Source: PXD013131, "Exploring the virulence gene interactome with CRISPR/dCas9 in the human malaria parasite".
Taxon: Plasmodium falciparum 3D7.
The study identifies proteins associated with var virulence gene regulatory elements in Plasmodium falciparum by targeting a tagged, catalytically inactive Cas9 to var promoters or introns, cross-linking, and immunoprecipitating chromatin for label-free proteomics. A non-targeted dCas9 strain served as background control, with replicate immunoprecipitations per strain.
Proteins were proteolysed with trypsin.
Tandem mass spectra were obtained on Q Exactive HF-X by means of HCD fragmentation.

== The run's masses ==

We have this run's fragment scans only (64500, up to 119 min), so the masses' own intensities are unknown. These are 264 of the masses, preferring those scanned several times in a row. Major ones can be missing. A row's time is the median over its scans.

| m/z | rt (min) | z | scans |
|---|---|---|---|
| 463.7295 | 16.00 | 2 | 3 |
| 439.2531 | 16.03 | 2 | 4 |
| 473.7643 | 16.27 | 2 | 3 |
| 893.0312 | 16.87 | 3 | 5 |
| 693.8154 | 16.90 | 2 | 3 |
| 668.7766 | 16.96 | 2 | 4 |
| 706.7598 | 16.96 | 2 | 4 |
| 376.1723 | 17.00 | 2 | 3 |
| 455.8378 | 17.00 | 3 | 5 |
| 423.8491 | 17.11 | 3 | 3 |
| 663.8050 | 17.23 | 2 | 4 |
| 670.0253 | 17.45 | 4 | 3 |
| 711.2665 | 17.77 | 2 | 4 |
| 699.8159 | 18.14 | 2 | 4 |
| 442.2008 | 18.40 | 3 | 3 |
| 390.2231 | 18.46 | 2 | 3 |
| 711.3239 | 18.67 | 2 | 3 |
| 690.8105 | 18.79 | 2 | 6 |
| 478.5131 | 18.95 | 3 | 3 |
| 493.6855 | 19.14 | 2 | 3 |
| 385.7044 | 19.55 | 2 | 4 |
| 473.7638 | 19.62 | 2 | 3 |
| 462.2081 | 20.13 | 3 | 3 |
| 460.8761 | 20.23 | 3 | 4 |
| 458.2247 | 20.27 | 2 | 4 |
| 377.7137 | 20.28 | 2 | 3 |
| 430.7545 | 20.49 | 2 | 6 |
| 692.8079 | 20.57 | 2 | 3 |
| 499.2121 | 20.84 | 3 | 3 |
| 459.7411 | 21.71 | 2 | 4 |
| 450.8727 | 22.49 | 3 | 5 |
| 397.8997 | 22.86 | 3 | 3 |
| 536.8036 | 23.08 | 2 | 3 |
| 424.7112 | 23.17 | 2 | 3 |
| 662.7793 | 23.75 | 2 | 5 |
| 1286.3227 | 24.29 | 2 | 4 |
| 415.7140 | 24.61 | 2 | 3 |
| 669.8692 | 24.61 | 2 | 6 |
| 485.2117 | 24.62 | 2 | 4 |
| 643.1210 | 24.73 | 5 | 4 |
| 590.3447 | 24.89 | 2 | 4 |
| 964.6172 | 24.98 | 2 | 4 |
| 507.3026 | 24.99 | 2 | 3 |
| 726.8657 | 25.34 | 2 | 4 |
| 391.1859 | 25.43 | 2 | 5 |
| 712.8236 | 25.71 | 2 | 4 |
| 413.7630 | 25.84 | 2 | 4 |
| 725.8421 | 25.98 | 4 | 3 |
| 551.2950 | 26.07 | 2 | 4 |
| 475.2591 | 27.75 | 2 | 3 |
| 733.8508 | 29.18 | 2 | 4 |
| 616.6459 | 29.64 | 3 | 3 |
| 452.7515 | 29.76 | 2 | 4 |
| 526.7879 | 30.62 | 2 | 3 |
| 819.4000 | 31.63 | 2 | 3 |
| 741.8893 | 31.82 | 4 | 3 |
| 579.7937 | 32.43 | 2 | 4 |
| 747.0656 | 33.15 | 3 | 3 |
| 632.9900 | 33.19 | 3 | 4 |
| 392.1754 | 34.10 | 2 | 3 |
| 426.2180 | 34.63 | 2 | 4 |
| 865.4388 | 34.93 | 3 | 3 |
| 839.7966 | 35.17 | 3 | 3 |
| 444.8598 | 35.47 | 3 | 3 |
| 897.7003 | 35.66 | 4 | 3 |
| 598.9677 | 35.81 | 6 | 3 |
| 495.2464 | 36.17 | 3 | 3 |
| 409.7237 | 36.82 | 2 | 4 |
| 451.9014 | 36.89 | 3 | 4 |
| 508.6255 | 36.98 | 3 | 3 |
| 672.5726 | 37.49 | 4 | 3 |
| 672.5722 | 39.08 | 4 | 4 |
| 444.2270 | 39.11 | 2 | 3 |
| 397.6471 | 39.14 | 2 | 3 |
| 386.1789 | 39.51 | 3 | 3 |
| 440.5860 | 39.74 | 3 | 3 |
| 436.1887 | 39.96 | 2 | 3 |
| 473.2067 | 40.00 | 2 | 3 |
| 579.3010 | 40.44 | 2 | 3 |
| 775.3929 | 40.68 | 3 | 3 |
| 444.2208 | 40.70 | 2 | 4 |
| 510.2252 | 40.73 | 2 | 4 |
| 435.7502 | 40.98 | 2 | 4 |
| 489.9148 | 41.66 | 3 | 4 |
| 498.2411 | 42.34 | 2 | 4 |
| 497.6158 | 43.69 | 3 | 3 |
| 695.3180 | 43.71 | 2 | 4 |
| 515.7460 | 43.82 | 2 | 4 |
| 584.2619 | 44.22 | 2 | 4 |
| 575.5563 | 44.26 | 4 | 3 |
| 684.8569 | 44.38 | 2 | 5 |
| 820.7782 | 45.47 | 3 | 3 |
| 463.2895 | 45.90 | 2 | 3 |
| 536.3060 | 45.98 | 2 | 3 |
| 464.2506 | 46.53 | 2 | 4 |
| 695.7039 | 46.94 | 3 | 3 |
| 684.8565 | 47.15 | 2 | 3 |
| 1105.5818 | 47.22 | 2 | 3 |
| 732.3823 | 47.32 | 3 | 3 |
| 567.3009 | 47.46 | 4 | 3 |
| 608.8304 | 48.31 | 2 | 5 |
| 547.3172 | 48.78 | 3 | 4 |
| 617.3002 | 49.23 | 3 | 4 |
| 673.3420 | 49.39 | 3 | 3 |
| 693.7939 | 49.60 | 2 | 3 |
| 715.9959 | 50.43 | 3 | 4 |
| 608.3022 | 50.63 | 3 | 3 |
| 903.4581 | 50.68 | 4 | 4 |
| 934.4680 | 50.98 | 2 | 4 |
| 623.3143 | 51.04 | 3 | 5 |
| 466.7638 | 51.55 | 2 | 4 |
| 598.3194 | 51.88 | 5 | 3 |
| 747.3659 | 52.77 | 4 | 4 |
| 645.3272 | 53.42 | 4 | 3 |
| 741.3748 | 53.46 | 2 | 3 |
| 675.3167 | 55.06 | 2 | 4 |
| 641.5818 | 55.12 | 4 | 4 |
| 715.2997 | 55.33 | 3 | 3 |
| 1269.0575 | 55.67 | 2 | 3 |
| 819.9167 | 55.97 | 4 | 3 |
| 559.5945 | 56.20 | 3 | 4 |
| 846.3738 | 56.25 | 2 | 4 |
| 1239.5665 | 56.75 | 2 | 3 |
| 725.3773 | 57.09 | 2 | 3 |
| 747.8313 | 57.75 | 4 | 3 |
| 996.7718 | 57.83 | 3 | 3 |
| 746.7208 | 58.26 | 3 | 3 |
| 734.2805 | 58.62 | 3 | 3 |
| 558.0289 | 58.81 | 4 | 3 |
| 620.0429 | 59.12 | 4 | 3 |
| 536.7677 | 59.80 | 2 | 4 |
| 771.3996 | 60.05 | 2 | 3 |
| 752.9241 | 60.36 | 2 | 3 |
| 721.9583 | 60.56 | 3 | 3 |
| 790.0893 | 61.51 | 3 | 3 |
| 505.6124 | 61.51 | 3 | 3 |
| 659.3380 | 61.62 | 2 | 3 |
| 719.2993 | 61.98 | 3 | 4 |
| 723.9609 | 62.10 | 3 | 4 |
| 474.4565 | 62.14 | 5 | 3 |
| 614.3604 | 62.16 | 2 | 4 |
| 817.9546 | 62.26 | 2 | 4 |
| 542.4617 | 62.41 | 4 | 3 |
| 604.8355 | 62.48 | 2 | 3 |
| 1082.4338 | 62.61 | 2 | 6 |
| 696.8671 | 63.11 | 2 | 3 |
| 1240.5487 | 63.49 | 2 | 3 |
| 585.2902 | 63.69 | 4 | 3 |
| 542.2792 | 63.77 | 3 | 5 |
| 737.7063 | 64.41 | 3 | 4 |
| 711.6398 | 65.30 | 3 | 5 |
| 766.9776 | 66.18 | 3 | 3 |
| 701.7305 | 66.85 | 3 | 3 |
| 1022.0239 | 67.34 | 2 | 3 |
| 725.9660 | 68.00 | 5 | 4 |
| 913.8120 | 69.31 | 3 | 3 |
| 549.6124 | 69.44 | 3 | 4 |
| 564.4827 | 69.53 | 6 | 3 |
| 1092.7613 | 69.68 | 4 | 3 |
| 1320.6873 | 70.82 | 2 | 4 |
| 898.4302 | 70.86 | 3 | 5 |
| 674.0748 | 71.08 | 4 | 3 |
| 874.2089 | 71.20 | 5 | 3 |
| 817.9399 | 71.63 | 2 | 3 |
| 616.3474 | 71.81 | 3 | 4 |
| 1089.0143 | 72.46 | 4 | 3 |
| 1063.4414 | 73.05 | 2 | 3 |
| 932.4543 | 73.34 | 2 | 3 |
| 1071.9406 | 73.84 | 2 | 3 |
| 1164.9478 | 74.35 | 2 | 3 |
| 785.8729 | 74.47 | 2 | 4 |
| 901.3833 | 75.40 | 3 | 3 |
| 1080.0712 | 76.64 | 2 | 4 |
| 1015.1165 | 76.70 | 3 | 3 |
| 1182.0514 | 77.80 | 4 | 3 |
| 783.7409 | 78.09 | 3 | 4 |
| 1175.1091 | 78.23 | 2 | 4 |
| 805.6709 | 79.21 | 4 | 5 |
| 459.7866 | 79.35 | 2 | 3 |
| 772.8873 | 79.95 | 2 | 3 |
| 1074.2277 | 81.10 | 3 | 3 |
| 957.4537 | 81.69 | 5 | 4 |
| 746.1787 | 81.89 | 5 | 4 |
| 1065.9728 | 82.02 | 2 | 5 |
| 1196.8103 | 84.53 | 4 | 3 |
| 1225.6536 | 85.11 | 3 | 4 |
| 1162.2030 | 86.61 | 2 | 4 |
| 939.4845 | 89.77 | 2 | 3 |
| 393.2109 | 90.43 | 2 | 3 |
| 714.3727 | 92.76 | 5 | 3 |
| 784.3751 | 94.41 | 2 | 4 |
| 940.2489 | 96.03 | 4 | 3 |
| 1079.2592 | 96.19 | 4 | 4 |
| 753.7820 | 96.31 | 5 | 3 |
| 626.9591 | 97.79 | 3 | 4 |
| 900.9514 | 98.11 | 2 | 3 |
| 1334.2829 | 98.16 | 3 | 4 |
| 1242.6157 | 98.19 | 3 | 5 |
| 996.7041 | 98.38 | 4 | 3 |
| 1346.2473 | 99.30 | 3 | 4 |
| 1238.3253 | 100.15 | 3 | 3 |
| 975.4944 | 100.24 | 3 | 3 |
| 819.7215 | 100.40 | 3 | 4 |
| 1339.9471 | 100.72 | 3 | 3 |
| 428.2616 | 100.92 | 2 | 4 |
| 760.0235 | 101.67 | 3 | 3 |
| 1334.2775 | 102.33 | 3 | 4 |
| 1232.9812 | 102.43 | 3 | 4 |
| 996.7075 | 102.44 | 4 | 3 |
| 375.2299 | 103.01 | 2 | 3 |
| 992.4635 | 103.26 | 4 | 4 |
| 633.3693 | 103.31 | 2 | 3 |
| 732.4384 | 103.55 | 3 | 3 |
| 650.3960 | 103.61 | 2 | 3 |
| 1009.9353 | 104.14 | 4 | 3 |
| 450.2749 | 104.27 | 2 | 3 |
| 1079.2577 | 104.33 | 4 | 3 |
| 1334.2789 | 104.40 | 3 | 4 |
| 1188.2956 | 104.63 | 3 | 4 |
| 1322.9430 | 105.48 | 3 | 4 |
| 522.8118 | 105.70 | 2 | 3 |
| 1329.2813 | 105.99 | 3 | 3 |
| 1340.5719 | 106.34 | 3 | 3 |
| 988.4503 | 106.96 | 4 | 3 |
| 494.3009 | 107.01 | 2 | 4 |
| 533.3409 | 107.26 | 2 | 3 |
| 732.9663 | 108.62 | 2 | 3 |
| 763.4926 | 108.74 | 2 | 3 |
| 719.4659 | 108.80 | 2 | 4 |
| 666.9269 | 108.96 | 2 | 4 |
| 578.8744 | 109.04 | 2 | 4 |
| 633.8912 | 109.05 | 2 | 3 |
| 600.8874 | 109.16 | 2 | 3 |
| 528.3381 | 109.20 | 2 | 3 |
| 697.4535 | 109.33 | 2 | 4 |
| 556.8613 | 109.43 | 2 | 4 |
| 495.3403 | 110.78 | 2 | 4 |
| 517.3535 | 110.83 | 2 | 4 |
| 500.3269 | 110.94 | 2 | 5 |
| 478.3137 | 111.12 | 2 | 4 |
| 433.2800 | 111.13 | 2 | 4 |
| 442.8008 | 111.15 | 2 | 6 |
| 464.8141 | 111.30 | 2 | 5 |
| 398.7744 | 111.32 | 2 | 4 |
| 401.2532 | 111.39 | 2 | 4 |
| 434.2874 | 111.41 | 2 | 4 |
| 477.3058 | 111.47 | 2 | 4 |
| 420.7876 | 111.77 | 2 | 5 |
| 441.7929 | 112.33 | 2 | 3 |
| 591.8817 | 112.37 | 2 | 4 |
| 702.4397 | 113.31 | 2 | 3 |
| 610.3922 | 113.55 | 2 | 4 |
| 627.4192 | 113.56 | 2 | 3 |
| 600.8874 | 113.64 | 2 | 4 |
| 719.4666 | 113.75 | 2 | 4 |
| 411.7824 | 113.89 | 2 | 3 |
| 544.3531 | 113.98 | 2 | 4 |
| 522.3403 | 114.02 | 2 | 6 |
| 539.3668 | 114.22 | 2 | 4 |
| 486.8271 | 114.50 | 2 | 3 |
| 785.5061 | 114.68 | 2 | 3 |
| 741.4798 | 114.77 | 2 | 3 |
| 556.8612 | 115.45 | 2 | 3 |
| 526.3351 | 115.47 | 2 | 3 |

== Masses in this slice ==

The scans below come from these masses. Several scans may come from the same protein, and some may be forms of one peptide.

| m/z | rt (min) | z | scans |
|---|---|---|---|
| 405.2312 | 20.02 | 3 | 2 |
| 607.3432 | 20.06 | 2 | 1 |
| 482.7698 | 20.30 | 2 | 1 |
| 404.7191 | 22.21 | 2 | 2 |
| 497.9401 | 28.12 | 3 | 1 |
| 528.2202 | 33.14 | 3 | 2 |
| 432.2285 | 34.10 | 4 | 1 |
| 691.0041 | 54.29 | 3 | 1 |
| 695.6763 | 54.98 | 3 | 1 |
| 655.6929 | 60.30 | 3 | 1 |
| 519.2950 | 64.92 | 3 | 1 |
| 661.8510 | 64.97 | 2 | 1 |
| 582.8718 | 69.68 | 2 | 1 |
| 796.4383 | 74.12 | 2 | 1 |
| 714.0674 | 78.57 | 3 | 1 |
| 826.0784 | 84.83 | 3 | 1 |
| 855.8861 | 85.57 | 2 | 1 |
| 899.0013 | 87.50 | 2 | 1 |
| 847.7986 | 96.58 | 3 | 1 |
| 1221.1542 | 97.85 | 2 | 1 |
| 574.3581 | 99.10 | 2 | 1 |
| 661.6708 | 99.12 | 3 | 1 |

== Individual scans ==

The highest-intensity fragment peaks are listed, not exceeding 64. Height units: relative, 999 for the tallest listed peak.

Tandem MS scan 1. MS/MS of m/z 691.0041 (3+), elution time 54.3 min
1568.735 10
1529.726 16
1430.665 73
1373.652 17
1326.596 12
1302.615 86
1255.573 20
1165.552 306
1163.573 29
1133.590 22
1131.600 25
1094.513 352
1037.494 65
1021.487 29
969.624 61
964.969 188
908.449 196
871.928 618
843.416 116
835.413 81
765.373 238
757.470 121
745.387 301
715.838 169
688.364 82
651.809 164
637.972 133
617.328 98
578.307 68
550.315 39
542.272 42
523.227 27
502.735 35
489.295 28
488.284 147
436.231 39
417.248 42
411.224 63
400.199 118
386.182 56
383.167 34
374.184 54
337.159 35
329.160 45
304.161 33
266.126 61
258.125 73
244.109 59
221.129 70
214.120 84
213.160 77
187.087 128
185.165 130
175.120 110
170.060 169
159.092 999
Peak labels: 175.12 = y(1) | 304.16 = y(2) | 417.25 = y(3) | 488.28 = y(4) | 617.33 = y(5) | 688.36 = y(6) | 745.39 = y(7) | 908.45 = y(8) | 1037.49 = y(9) | 1373.65 = y(13) | 1430.67 = y(14) | 715.84 = y(14)^2+ | 1529.73 = y(15) | 765.37 = y(15)^2+ | 843.42 = y(16)^2+ | 871.93 = y(17)^2+ | 964.97 = y(18)^2+ | 329.16 = b(3) | 386.18 = b(4) | 542.27 = b(5) | 214.12 = internal GK[+27.9949] | 244.11 = internal WG | 258.13 = internal AW | 266.13 = internal GHA | 400.20 = internal WGK[+27.9949] | 159.09 = imm. W
Top hit: AAWGK[+27.9949]VGGHAAEYGAEALER, highly likely
Source protein: Hemoglobin subunit alpha (HBA, P01966, Bos taurus) (or a close relative), a common contaminant

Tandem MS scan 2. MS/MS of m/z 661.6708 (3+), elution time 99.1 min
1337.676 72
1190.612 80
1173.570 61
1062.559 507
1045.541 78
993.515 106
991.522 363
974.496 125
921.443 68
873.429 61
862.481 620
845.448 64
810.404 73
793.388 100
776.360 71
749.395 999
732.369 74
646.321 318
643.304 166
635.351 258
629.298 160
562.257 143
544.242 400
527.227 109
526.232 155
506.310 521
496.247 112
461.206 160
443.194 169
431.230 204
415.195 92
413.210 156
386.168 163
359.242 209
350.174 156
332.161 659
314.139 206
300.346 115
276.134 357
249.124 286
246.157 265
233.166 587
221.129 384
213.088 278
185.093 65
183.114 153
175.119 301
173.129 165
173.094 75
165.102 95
Peak labels: 175.12 = y(1) | 246.16 = y(2) | 359.24 = y(3) | 506.31 = y(4) | 635.35 = y(5) | 749.40 = y(6) | 862.48 = y(7) | 991.52 = y(8) | 1062.56 = y(9) | 1190.61 = y(10) | 1337.68 = y(11) | 646.32 = b(6) | 793.39 = b(7) | 921.44 = b(8) | 732.37 = y(6)-NH3 | 845.45 = y(7)-NH3 | 974.50 = y(8)-NH3 | 1045.54 = y(9)-NH3 | 629.30 = b(6)-NH3 | 776.36 = b(7)-NH3 | 233.17 = a(2) | 276.13 = internal FQ | 386.17 = internal NDGV
Top hit: FINDGVFQAELNEFLAR, almost certain
Source protein: 40S ribosomal protein S3 (PF3D7_1465900, Q8IKH8)

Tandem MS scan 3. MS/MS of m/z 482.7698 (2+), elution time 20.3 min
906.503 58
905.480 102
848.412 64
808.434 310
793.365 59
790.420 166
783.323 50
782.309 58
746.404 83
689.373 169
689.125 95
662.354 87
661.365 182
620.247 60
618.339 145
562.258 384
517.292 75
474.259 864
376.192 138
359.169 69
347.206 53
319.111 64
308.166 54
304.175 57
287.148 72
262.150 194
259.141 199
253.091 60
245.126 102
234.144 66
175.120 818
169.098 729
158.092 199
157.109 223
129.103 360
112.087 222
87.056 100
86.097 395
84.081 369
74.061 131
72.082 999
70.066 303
Peak labels: 175.12 = y(1) | 347.21 = y(3) | 661.37 = y(6) | 808.43 = y(7) | 304.18 = b(2) | 517.29 = b(4) | 618.34 = b(5) | 689.37 = b(6) | 790.42 = b(7) | 157.11 = y(1)-H2O | 158.09 = y(1)-NH3 | 259.14 = y(2)-NH3 | 287.15 = b(2)-NH3 | 474.26 = precursor-NH3^2+ | 72.08 = imm. V | 74.06 = imm. T | 87.06 = imm. N | 112.09 = imm. R-NH3
Top hit: RFVNTATR, almost certain
Source protein: 40S ribosomal protein S3 (PF3D7_1465900, Q8IKH8)

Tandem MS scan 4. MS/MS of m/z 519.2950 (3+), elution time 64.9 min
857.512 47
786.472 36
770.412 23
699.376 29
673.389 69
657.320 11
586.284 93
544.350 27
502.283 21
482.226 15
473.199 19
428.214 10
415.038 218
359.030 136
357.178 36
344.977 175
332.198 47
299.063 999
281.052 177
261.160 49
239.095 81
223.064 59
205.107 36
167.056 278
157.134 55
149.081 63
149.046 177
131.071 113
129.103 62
Peak labels: 544.35 = y(5) | 673.39 = y(6) | 786.47 = y(7) | 857.51 = y(8) | 473.20 = b(4) | 586.28 = b(5) | 699.38 = b(6) | 770.41 = b(7) | 129.10 = y(1)-H2O
Top hit: NKDDLIAIENIVAK, highly likely
Source protein: Probable ATP-dependent 6-phosphofructokinase (PF3D7_0915400, Q8I2Z8)

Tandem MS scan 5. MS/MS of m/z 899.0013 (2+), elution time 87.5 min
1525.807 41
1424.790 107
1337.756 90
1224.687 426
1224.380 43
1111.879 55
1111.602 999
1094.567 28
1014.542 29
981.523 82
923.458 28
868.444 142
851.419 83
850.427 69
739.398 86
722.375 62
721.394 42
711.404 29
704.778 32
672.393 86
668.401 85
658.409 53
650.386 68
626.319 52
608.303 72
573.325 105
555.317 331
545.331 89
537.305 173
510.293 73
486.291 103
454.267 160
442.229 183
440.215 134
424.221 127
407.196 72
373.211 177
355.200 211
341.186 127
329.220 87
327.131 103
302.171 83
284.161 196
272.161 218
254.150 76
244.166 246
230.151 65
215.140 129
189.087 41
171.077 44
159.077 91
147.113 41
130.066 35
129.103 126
Peak labels: 147.11 = y(1) | 244.17 = y(2) | 486.29 = y(4) | 672.39 = y(6) | 1014.54 = y(9) | 1111.60 = y(10) | 1224.69 = y(11) | 159.08 = b(2) | 272.16 = b(3) | 373.21 = b(4) | 573.33 = b(6) | 1424.79 = b(14) | 129.10 = y(1)-H2O | 1094.57 = y(10)-NH3 | 254.15 = b(3)-H2O | 355.20 = b(4)-H2O | 442.23 = b(5)-H2O | 555.32 = b(6)-H2O | 668.40 = b(7)-H2O | 545.33 = a(6) | 171.08 = internal TS-H2O | 189.09 = internal TS | 215.14 = internal LT | 284.16 = internal LTS-H2O | 302.17 = internal LTS | 327.13 = internal PDN | 440.22 = internal LPDN | 626.32 = internal PDNISV
Top hit: TGLTSILPDNISVLEPK, almost certain
Source protein: 40S ribosomal protein S3 (PF3D7_1465900, Q8IKH8)

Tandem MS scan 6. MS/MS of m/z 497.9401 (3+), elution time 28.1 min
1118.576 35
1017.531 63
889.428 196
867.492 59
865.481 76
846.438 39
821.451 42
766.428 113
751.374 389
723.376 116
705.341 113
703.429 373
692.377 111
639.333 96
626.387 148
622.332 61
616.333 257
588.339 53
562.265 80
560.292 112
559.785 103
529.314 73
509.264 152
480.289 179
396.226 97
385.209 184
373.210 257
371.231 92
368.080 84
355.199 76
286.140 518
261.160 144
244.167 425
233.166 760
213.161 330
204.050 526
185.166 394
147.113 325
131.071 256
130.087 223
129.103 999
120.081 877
Peak labels: 147.11 = y(1) | 373.21 = y(3) | 588.34 = y(5) | 889.43 = y(8) | 1017.53 = y(9) | 509.26 = y(9)^2+ | 1118.58 = y(10) | 559.79 = y(10)^2+ | 616.33 = y(11)^2+ | 261.16 = b(2) | 129.10 = y(1)-H2O | 130.09 = y(1)-NH3 | 355.20 = y(3)-H2O | 233.17 = a(2) | 120.08 = imm. F
Top hit: FILTKDDASKPEK, almost certain
Source protein: High molecular weight rhoptry protein 3 (RhopH3, Q8I395)

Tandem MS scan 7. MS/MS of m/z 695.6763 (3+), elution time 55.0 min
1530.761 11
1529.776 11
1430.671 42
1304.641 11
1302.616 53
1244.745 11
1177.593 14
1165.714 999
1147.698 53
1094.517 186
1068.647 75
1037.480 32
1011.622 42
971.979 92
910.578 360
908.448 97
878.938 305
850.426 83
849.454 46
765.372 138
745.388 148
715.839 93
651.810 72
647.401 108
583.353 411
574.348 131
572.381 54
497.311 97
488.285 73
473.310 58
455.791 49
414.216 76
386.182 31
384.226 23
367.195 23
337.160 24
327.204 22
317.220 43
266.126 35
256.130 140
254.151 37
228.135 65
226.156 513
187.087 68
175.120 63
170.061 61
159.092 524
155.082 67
Against scan 1, the neutral mass is about 14.02 Da heavier. Shared peaks include scan 1's b(4), y(1), y(4), y(7), y(8), y(14), y(14)^2+ and y(15)^2+. Shifted by that mass, divided by the ion's charge: that scan's y(16)^2+ to 850.43, y(17)^2+ to 878.94, y(18)^2+ to 971.98.
Peak labels: 175.12 = y(1) | 488.29 = y(4) | 745.39 = y(7) | 908.45 = y(8) | 1430.67 = y(14) | 715.84 = y(14)^2+ | 765.37 = y(15)^2+ | 850.43 = y(16)^2+ | 878.94 = y(17)^2+ | 971.98 = y(18)^2+ | 386.18 = b(4) | 266.13 = internal GHA | 327.20 = internal GK[+42.0106]V | 337.16 = internal GHAA | 384.23 = internal GK[+42.0106]VG | 414.22 = internal WGK[+42.0106] | 159.09 = imm. W
Top hit: AAWGK[+42.0106]VGGHAAEYGAEALER, highly likely
Source protein: Hemoglobin subunit alpha (HBA, P01966, Bos taurus) (or a close relative), a common contaminant

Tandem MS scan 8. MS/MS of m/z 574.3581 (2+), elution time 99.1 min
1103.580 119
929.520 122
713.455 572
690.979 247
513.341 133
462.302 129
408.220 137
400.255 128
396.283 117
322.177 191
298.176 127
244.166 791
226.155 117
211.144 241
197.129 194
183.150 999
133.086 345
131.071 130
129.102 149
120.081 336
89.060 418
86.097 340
Peak labels: 244.17 = y(2) | 400.26 = y(4) | 513.34 = y(5) | 713.46 = y(7) | 462.30 = y(9)^2+ | 322.18 = b(3) | 129.10 = y(1)-H2O | 226.16 = y(2)-H2O | 197.13 = a(2) | 183.15 = internal IP-CO | 211.14 = internal IP | 298.18 = internal PIS | 86.10 = imm. L/I
Top hit: [-17.0265]-QIPISIIGVPK, almost certain
Source protein: Probable ATP-dependent 6-phosphofructokinase (PF3D7_0915400, Q8I2Z8)

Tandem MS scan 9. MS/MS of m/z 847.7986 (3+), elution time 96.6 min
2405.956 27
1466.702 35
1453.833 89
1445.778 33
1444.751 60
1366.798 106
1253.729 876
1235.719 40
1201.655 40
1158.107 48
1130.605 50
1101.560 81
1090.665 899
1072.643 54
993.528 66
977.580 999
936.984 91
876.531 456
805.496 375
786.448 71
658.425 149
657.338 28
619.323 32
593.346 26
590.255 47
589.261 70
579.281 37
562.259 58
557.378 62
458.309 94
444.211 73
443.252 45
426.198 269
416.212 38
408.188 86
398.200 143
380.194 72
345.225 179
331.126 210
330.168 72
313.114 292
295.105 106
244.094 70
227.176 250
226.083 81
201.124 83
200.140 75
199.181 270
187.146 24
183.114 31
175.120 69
Peak labels: 175.12 = y(1) | 786.45 = y(7) | 1130.61 = y(10) | 1201.66 = y(11) | 1444.75 = y(13) | 936.98 = y(17)^2+ | 993.53 = y(18)^2+ | 1101.56 = y(20)^2+ | 1158.11 = y(21)^2+ | 227.18 = b(2) | 657.34 = y(12)-NH3^2+ | 199.18 = a(2)
Top hit: ILLSEISDILNEASEKGQLLEAR, highly likely
Source protein: Probable ATP-dependent 6-phosphofructokinase (PF3D7_0915400, Q8I2Z8)

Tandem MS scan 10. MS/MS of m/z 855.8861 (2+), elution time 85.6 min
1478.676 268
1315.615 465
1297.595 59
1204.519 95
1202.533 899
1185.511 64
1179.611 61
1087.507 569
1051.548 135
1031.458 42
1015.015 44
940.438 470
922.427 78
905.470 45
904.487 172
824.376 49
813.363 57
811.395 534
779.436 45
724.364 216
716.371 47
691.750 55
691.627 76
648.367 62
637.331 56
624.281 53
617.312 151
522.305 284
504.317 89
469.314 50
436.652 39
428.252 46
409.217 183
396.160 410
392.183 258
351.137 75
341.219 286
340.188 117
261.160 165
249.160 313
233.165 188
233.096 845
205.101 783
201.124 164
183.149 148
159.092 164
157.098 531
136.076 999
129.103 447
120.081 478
Peak labels: 409.22 = y(3) | 522.31 = y(4) | 637.33 = y(5) | 724.36 = y(6) | 811.40 = y(7) | 940.44 = y(8) | 1087.51 = y(9) | 1202.53 = y(10) | 1315.62 = y(11) | 1478.68 = y(12) | 233.10 = b(2) | 396.16 = b(3) | 922.43 = y(8)-H2O | 1185.51 = y(10)-NH3 | 205.10 = a(2) | 233.17 = internal IF-CO | 261.16 = internal IF | 392.18 = internal YLD | 120.08 = imm. F | 136.08 = imm. Y
Top hit: TMYLDFESSDIFSR, almost certain
Source protein: High molecular weight rhoptry protein 3 (RhopH3, Q8I395)

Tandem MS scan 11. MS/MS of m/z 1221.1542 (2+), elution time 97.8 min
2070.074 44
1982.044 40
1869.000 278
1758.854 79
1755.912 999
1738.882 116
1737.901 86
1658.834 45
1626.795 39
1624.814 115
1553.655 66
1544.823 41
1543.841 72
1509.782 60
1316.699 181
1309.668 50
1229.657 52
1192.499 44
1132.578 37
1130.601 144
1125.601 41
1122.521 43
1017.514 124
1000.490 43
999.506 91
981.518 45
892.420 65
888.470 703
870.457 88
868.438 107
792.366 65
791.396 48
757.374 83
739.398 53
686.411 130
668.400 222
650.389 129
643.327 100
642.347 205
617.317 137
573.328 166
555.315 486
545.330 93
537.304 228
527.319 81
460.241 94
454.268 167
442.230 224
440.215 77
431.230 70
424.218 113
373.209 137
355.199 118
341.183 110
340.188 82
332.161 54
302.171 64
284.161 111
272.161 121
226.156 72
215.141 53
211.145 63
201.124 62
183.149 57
Compared with scan 5, the neutral mass is about 644.31 Da heavier. Recurring here: that scan's b(3), b(4) and b(6). Shifted by that mass: that scan's y(2) to 888.47 (y(8) here), y(4) to 1130.60 (y(10) here), y(6) to 1316.70 (y(12) here), y(9) to 1658.83 (y(15) here), y(10) to 1755.91 (y(16) here).
Peak labels: 888.47 = y(8) | 1017.51 = y(9) | 1130.60 = y(10) | 1229.66 = y(11) | 1316.70 = y(12) | 1543.84 = y(14) | 1658.83 = y(15) | 1755.91 = y(16) | 1869.00 = y(17) | 1982.04 = y(18) | 272.16 = b(3) | 373.21 = b(4) | 460.24 = b(5) | 573.33 = b(6) | 686.41 = b(7) | 1125.60 = b(11) | 870.46 = y(8)-H2O | 999.51 = y(9)-H2O | 1000.49 = y(9)-NH3 | 1737.90 = y(16)-H2O | 1738.88 = y(16)-NH3 | 355.20 = b(4)-H2O | 442.23 = b(5)-H2O | 555.32 = b(6)-H2O | 668.40 = b(7)-H2O | 545.33 = a(6) | 183.15 = internal LP-CO | 201.12 = internal SI | 211.15 = internal LP | 215.14 = internal LT | 226.16 = internal PK | 284.16 = internal LTS-H2O | 302.17 = internal LTS | 340.19 = internal LEP | 440.22 = internal LPDN | 642.35 = internal PKTDTV
Top hit: TGLTSILPDNISVLEPKTDTVDL, almost certain
Source protein: 40S ribosomal protein S3 (PF3D7_1465900, Q8IKH8)

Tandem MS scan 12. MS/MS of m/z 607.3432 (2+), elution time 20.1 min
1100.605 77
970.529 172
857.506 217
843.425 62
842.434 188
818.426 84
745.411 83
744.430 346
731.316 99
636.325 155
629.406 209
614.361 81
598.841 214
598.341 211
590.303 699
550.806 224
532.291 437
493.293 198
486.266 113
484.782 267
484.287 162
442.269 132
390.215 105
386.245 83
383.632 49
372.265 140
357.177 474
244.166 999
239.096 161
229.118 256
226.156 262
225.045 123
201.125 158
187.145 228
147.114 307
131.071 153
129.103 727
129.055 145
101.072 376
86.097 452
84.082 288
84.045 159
Peak labels: 147.11 = y(1) | 244.17 = y(2) | 372.27 = y(3) | 629.41 = y(5) | 744.43 = y(6) | 857.51 = y(7) | 493.29 = y(8)^2+ | 1100.61 = y(9) | 550.81 = y(9)^2+ | 229.12 = b(2) | 357.18 = b(3) | 842.43 = b(7) | 970.53 = b(8) | 129.10 = y(1)-H2O | 226.16 = y(2)-H2O | 484.29 = y(8)-H2O^2+ | 484.78 = y(8)-NH3^2+ | 201.13 = a(2) | 598.34 = precursor-H2O^2+ | 598.84 = precursor-NH3^2+ | 386.25 = internal KEK | 84.05 = imm. E-H2O | 84.08 = imm. K-NH3 | 86.10 = imm. L/I | 101.07 = imm. Q
Top hit: LDQLDKEKPK, almost certain
Source protein: High molecular weight rhoptry protein 3 (RhopH3, Q8I395) (or a close relative)

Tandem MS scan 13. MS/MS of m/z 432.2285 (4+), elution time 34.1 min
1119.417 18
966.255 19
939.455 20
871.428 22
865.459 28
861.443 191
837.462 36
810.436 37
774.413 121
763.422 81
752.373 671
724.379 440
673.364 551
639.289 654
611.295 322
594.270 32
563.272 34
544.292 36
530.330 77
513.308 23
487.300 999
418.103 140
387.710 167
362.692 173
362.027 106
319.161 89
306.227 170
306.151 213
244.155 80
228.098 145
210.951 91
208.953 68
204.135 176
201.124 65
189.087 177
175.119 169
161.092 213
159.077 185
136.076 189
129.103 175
Peak labels: 175.12 = y(1) | 487.30 = y(4) | 244.16 = y(4)^2+ | 673.36 = y(6) | 774.41 = y(7) | 387.71 = y(7)^2+ | 861.44 = y(8) | 639.29 = b(5) | 752.37 = b(6) | 865.46 = b(7) | 611.30 = b(11)-H2O^2+ | 724.38 = a(6) | 837.46 = a(7) | 159.08 = internal TG | 161.09 = internal ST-CO | 189.09 = internal ST | 201.12 = internal IS | 136.08 = imm. Y
Top hit: FRDGYLISTGEPSKR, almost certain
Source protein: 40S ribosomal protein S3 (PF3D7_1465900, Q8IKH8)

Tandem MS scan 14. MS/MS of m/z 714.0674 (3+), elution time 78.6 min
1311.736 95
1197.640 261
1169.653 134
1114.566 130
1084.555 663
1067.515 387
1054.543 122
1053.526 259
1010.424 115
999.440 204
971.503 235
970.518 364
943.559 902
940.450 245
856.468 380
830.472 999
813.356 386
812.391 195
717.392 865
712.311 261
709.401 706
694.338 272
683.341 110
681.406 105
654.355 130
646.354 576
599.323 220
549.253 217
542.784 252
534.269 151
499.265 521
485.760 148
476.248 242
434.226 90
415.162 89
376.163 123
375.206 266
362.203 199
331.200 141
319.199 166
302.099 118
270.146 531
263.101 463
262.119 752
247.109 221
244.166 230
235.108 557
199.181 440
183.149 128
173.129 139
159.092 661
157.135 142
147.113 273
Peak labels: 147.11 = y(1) | 362.20 = y(3) | 476.25 = y(4) | 646.35 = y(6) | 717.39 = y(7) | 830.47 = y(8) | 943.56 = y(9) | 499.27 = b(4) | 709.40 = b(6) | 856.47 = b(7) | 970.52 = b(8) | 485.76 = b(8)^2+ | 1084.56 = b(9) | 542.78 = b(9)^2+ | 1197.64 = b(10) | 599.32 = b(10)^2+ | 534.27 = b(9)-NH3^2+ | 681.41 = a(6) | 1169.65 = a(10) | 262.12 = internal FN | 375.21 = internal LFN | 376.16 = internal FNN
Top hit: NRIDPLFNNIIIAGINSQK, almost certain
Source protein: Proteasome subunit beta (PF3D7_0803800, Q7K6A9)

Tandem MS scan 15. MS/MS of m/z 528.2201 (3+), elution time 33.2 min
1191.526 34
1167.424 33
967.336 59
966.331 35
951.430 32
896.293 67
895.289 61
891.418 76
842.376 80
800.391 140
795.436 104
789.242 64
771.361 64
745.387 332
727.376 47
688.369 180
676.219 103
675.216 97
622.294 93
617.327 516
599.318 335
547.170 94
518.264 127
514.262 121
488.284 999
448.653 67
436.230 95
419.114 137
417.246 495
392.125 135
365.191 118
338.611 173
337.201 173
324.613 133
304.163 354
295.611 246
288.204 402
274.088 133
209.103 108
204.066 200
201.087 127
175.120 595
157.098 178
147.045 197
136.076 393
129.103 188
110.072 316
Against scan 1, this peptide measures about 488.35 Da lighter. Shared peaks include that scan's y(1), y(2), y(3), y(4), y(5), y(6) and y(7).
Peak labels: 175.12 = y(1) | 304.16 = y(2) | 417.25 = y(3) | 488.28 = y(4) | 617.33 = y(5) | 688.37 = y(6) | 745.39 = y(7) | 157.10 = b(2) | 895.29 = b(9) | 966.33 = b(10) | 599.32 = y(5)-H2O | 727.38 = y(7)-H2O | 891.42 = y(8)-NH3 | 129.10 = a(2) | 201.09 = internal AE | 209.10 = internal HA | 110.07 = imm. H | 136.08 = imm. Y | 896.29 = b(9) 13C
Top hit: VGGHAAEYGAEALER and an iron(III) ion in place of three protons (+52.911 Da), position not fixed by the fragments, highly likely
Source protein: Hemoglobin subunit alpha (HBA, P01966, Bos taurus) (or a close relative), a common contaminant

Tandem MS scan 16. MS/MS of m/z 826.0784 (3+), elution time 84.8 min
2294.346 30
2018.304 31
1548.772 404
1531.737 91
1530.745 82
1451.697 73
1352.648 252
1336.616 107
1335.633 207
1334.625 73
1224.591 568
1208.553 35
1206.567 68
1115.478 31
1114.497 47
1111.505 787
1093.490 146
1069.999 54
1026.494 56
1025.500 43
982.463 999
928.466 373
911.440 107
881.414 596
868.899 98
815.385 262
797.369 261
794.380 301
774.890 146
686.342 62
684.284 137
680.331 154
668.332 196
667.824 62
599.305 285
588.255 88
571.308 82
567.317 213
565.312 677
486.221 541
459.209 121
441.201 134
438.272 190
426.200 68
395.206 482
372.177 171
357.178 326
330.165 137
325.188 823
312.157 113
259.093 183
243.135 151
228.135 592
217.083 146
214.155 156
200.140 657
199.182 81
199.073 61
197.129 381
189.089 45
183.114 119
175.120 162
Peak labels: 175.12 = y(1) | 395.21 = y(3) | 565.31 = y(5) | 794.38 = y(7) | 881.41 = y(8) | 982.46 = y(9) | 1111.51 = y(10) | 1224.59 = y(11) | 1352.65 = y(12) | 1548.77 = y(14) | 774.89 = y(14)^2+ | 228.14 = b(2) | 357.18 = b(3) | 486.22 = b(4) | 599.31 = b(5) | 686.34 = b(6) | 815.39 = b(7) | 928.47 = b(8) | 1093.49 = y(10)-H2O | 1335.63 = y(12)-NH3 | 667.82 = y(12)-H2O^2+ | 1531.74 = y(14)-NH3 | 668.33 = b(6)-H2O | 797.37 = b(7)-H2O | 911.44 = b(8)-NH3 | 200.14 = a(2) | 571.31 = a(5) | 189.09 = internal TS | 197.13 = internal PV | 199.07 = internal SE-H2O | 217.08 = internal SE | 243.14 = internal LE | 259.09 = internal EE | 312.16 = internal EIS-H2O | 325.19 = internal PVQ | 330.17 = internal EIS | 372.18 = internal LEE | 438.27 = internal IPVQ | 459.21 = internal EEIS | 567.32 = internal PVQLE
Top hit: NLEEISEIPVQLETSNDGIGYR, almost certain
Source protein: High molecular weight rhoptry protein 3 (RhopH3, Q8I395)

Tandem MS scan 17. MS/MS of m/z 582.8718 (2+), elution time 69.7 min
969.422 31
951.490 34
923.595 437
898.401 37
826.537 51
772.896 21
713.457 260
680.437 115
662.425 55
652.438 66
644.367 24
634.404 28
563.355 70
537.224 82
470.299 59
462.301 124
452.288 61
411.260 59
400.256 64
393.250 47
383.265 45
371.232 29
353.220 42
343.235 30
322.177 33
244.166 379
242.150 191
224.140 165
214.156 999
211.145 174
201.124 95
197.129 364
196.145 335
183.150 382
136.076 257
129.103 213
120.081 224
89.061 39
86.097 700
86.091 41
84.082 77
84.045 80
Against scan 8, the neutral mass is about 17.03 Da heavier. The peaks in common include that scan's y(2), y(4), y(7) and y(9)^2+.
Peak labels: 244.17 = y(2) | 343.24 = y(3) | 400.26 = y(4) | 713.46 = y(7) | 826.54 = y(8) | 923.60 = y(9) | 462.30 = y(9)^2+ | 242.15 = b(2) | 452.29 = b(4) | 129.10 = y(1)-H2O | 224.14 = b(2)-H2O | 322.18 = b(3)-NH3 | 214.16 = a(2) | 183.15 = internal IP-CO | 197.13 = internal VP | 201.12 = internal IS | 211.15 = internal IP | 371.23 = internal SIIG | 383.27 = internal IIGV | 411.26 = internal IPIS | 84.05 = imm. Q-NH3 | 84.08 = imm. K-NH3 | 86.10 = imm. L/I
Top hit: QIPISIIGVPK, almost certain
Source protein: Probable ATP-dependent 6-phosphofructokinase (PF3D7_0915400, Q8I2Z8)

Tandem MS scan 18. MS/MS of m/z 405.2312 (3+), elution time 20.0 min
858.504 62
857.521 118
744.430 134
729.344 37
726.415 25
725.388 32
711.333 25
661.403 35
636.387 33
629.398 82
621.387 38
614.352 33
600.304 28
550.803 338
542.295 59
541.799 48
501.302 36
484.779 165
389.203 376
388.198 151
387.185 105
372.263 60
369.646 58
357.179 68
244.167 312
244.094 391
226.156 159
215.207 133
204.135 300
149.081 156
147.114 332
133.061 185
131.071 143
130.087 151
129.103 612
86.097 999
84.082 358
Same neutral mass as scan 12, at another charge and at about the same time. Shared peaks include that scan's b(3), y(1), y(2), y(3), y(5), y(6), y(7) and y(9)^2+.
Peak labels: 147.11 = y(1) | 244.17 = y(2) | 372.26 = y(3) | 501.30 = y(4) | 629.40 = y(5) | 744.43 = y(6) | 857.52 = y(7) | 550.80 = y(9)^2+ | 357.18 = b(3) | 129.10 = y(1)-H2O | 130.09 = y(1)-NH3 | 226.16 = y(2)-H2O | 726.42 = y(6)-H2O | 484.78 = y(8)-NH3^2+ | 541.80 = y(9)-H2O^2+ | 542.30 = y(9)-NH3^2+ | 244.09 = internal DQ | 84.08 = imm. K-NH3 | 86.10 = imm. L/I
Top hit: LDQLDKEKPK, almost certain
Source protein: High molecular weight rhoptry protein 3 (RhopH3, Q8I395) (or a close relative)

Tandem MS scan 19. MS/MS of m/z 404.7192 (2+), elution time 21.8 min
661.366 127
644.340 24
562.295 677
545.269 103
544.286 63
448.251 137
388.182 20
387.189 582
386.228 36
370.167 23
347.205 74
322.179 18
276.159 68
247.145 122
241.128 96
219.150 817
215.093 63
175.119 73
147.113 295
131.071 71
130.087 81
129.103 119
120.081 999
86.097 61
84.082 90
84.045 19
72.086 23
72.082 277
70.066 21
Against scan 3, this peptide measures about 156.10 Da lighter. The peaks in common include scan 3's y(1), y(3) and y(6).
Peak labels: 175.12 = y(1) | 347.21 = y(3) | 448.25 = y(4) | 562.30 = y(5) | 661.37 = y(6) | 247.15 = b(2) | 544.29 = y(5)-H2O | 545.27 = y(5)-NH3 | 644.34 = y(6)-NH3 | 322.18 = y(6)-H2O^2+ | 219.15 = a(2) | 388.18 = internal NTAT | 72.08 = imm. V | 120.08 = imm. F
Top hit: FVNTATR, almost certain
Source protein: 40S ribosomal protein S3 (PF3D7_1465900, Q8IKH8)

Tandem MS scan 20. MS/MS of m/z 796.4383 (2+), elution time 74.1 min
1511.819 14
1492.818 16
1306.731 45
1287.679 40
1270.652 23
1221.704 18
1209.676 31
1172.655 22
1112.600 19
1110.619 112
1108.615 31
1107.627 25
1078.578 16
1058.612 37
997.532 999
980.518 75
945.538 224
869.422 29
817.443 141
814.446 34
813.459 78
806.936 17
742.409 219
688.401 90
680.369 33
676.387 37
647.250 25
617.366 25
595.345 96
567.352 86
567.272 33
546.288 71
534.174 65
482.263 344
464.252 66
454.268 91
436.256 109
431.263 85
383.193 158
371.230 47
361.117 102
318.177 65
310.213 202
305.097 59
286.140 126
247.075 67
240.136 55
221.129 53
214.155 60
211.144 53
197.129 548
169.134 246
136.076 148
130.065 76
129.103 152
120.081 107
Peak labels: 318.18 = y(3) | 431.26 = y(4) | 546.29 = y(5) | 742.41 = y(7) | 813.46 = y(8) | 997.53 = y(10) | 1110.62 = y(11) | 1209.68 = y(12) | 1306.73 = y(13) | 286.14 = b(3) | 383.19 = b(4) | 482.26 = b(5) | 595.35 = b(6) | 129.10 = y(1)-H2O | 980.52 = y(10)-NH3 | 464.25 = b(5)-H2O | 454.27 = a(5) | 567.35 = a(6) | 169.13 = internal PV-CO | 197.13 = internal PV | 211.14 = internal LP | 310.21 = internal LPV
Top hit: GDLPVIPSAPVDLNGK, almost certain
Source protein: Probable ATP-dependent 6-phosphofructokinase (PF3D7_0915400, Q8I2Z8)

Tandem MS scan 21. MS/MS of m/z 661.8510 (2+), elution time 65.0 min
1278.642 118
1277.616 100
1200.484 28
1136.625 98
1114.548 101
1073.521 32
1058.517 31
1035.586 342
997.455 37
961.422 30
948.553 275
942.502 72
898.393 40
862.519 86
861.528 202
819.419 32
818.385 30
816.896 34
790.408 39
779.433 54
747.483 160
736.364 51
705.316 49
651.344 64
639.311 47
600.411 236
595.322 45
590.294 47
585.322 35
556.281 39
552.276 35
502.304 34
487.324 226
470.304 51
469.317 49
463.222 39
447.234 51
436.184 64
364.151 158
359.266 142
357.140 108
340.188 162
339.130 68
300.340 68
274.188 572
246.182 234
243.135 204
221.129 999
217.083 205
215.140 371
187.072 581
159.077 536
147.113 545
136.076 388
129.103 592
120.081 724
Peak labels: 147.11 = y(1) | 246.18 = y(2) | 359.27 = y(3) | 487.32 = y(4) | 600.41 = y(5) | 747.48 = y(6) | 861.53 = y(7) | 948.55 = y(8) | 1035.59 = y(9) | 1136.63 = y(10) | 187.07 = b(2) | 129.10 = y(1)-H2O | 469.32 = y(4)-H2O | 357.14 = b(4)-H2O | 159.08 = a(2) | 436.18 = internal SSNF | 502.30 = internal FIQI | 120.08 = imm. F
Top hit: DATSSNFIQIVK, almost certain
Source protein: Proteasome subunit beta (PF3D7_0803800, Q7K6A9)

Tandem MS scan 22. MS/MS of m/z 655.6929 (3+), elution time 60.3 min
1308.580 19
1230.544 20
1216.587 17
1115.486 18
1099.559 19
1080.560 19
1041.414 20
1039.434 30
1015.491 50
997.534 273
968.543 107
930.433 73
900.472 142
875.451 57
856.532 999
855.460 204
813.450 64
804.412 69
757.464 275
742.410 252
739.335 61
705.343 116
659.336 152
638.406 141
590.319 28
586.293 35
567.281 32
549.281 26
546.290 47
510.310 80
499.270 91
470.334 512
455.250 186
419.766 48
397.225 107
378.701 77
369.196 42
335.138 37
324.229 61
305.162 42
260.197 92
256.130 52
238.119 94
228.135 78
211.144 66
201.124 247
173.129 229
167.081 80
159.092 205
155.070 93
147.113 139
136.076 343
Relative to scan 20, this peptide measures about 373.19 Da heavier. The peaks in common include scan 20's y(5), y(7), y(8) and y(10). Moved by the same mass: scan 20's b(3) to 659.34 (b(7) here), b(5) to 855.46 (b(9) here), b(6) to 968.54 (b(10) here).
Peak labels: 147.11 = y(1) | 546.29 = y(5) | 742.41 = y(7) | 813.45 = y(8) | 900.47 = y(9) | 997.53 = y(10) | 499.27 = y(10)^2+ | 659.34 = b(7) | 378.70 = b(8)^2+ | 855.46 = b(9) | 968.54 = b(10) | 238.12 = internal PSA-H2O | 256.13 = internal PSA | 567.28 = internal PSAPVD
Top hit: SASKGDLPVIPSAPVDLNGK, highly likely
Source protein: Probable ATP-dependent 6-phosphofructokinase (PF3D7_0915400, Q8I2Z8)

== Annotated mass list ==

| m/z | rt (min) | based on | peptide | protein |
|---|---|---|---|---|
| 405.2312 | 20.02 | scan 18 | LDQLDKEKPK | RhopH3 (or a close relative) |
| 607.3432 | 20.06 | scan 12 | LDQLDKEKPK | RhopH3 (or a close relative) |
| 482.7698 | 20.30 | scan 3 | RFVNTATR | 40S ribosomal protein S3 (Q8IKH8) |
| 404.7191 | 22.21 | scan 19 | FVNTATR | 40S ribosomal protein S3 (Q8IKH8) |
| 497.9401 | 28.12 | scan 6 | FILTKDDASKPEK | RhopH3 |
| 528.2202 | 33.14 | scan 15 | VGGHAAEYGAEALER plus an iron(III) ion in place of three protons (+52.911 Da), site not determined | HBA of Bos taurus (or a close relative), a contaminant |
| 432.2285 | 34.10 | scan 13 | FRDGYLISTGEPSKR | 40S ribosomal protein S3 (Q8IKH8) |
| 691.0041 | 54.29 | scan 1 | AAWGK[+27.9949]VGGHAAEYGAEALER | HBA of Bos taurus (or a close relative), a contaminant |
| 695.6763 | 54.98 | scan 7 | AAWGK[+42.0106]VGGHAAEYGAEALER | HBA of Bos taurus (or a close relative), a contaminant |
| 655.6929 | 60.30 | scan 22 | SASKGDLPVIPSAPVDLNGK | Probable ATP-dependent 6-phosphofructokinase (Q8I2Z8) |
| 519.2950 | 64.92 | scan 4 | NKDDLIAIENIVAK | Probable ATP-dependent 6-phosphofructokinase (Q8I2Z8) |
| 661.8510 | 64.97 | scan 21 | DATSSNFIQIVK | Proteasome subunit beta (Q7K6A9) |
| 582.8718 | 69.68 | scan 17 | QIPISIIGVPK | Probable ATP-dependent 6-phosphofructokinase (Q8I2Z8) |
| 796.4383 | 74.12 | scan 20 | GDLPVIPSAPVDLNGK | Probable ATP-dependent 6-phosphofructokinase (Q8I2Z8) |
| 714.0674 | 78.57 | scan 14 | NRIDPLFNNIIIAGINSQK | Proteasome subunit beta (Q7K6A9) |
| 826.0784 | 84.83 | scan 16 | NLEEISEIPVQLETSNDGIGYR | RhopH3 |
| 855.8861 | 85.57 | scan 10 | TMYLDFESSDIFSR | RhopH3 |
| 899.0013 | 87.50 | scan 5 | TGLTSILPDNISVLEPK | 40S ribosomal protein S3 (Q8IKH8) |
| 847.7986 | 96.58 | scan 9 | ILLSEISDILNEASEKGQLLEAR | Probable ATP-dependent 6-phosphofructokinase (Q8I2Z8) |
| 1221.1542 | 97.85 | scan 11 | TGLTSILPDNISVLEPKTDTVDL | 40S ribosomal protein S3 (Q8IKH8) |
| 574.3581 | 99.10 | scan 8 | [-17.0265]-QIPISIIGVPK | Probable ATP-dependent 6-phosphofructokinase (Q8I2Z8) |
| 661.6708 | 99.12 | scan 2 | FINDGVFQAELNEFLAR | 40S ribosomal protein S3 (Q8IKH8) |

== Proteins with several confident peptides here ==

- Scans 1, 7 and 15: 2 peptides of Hemoglobin subunit alpha (HBA, P01966, Bos taurus), a common contaminant. These scans cover residues 13-32 of its 142 residues.
- Scans 2, 3, 5, 11, 13 and 19: 6 peptides of 40S ribosomal protein S3 (PF3D7_1465900, Q8IKH8). These scans cover residues 11-27, 153-174 and 199-221 of its 221 residues.
- Scans 4, 8, 9, 17, 20 and 22: 5 peptides of Probable ATP-dependent 6-phosphofructokinase (PF3D7_0915400, Q8I2Z8). These scans cover residues 258-271, 300-310, 1099-1121 and 1283-1302 of its 1418 residues.
- Scans 6, 10, 12, 16 and 18: 4 peptides of High molecular weight rhoptry protein 3 (RhopH3, Q8I395). These scans cover residues 452-464, 660-673, 697-718 and 857-866 of its 897 residues. 1 of the peptides could also come from a close relative.
- Scans 14 and 21: 2 peptides of Proteasome subunit beta (PF3D7_0803800, Q7K6A9). These scans cover residues 104-122 and 217-228 of its 265 residues.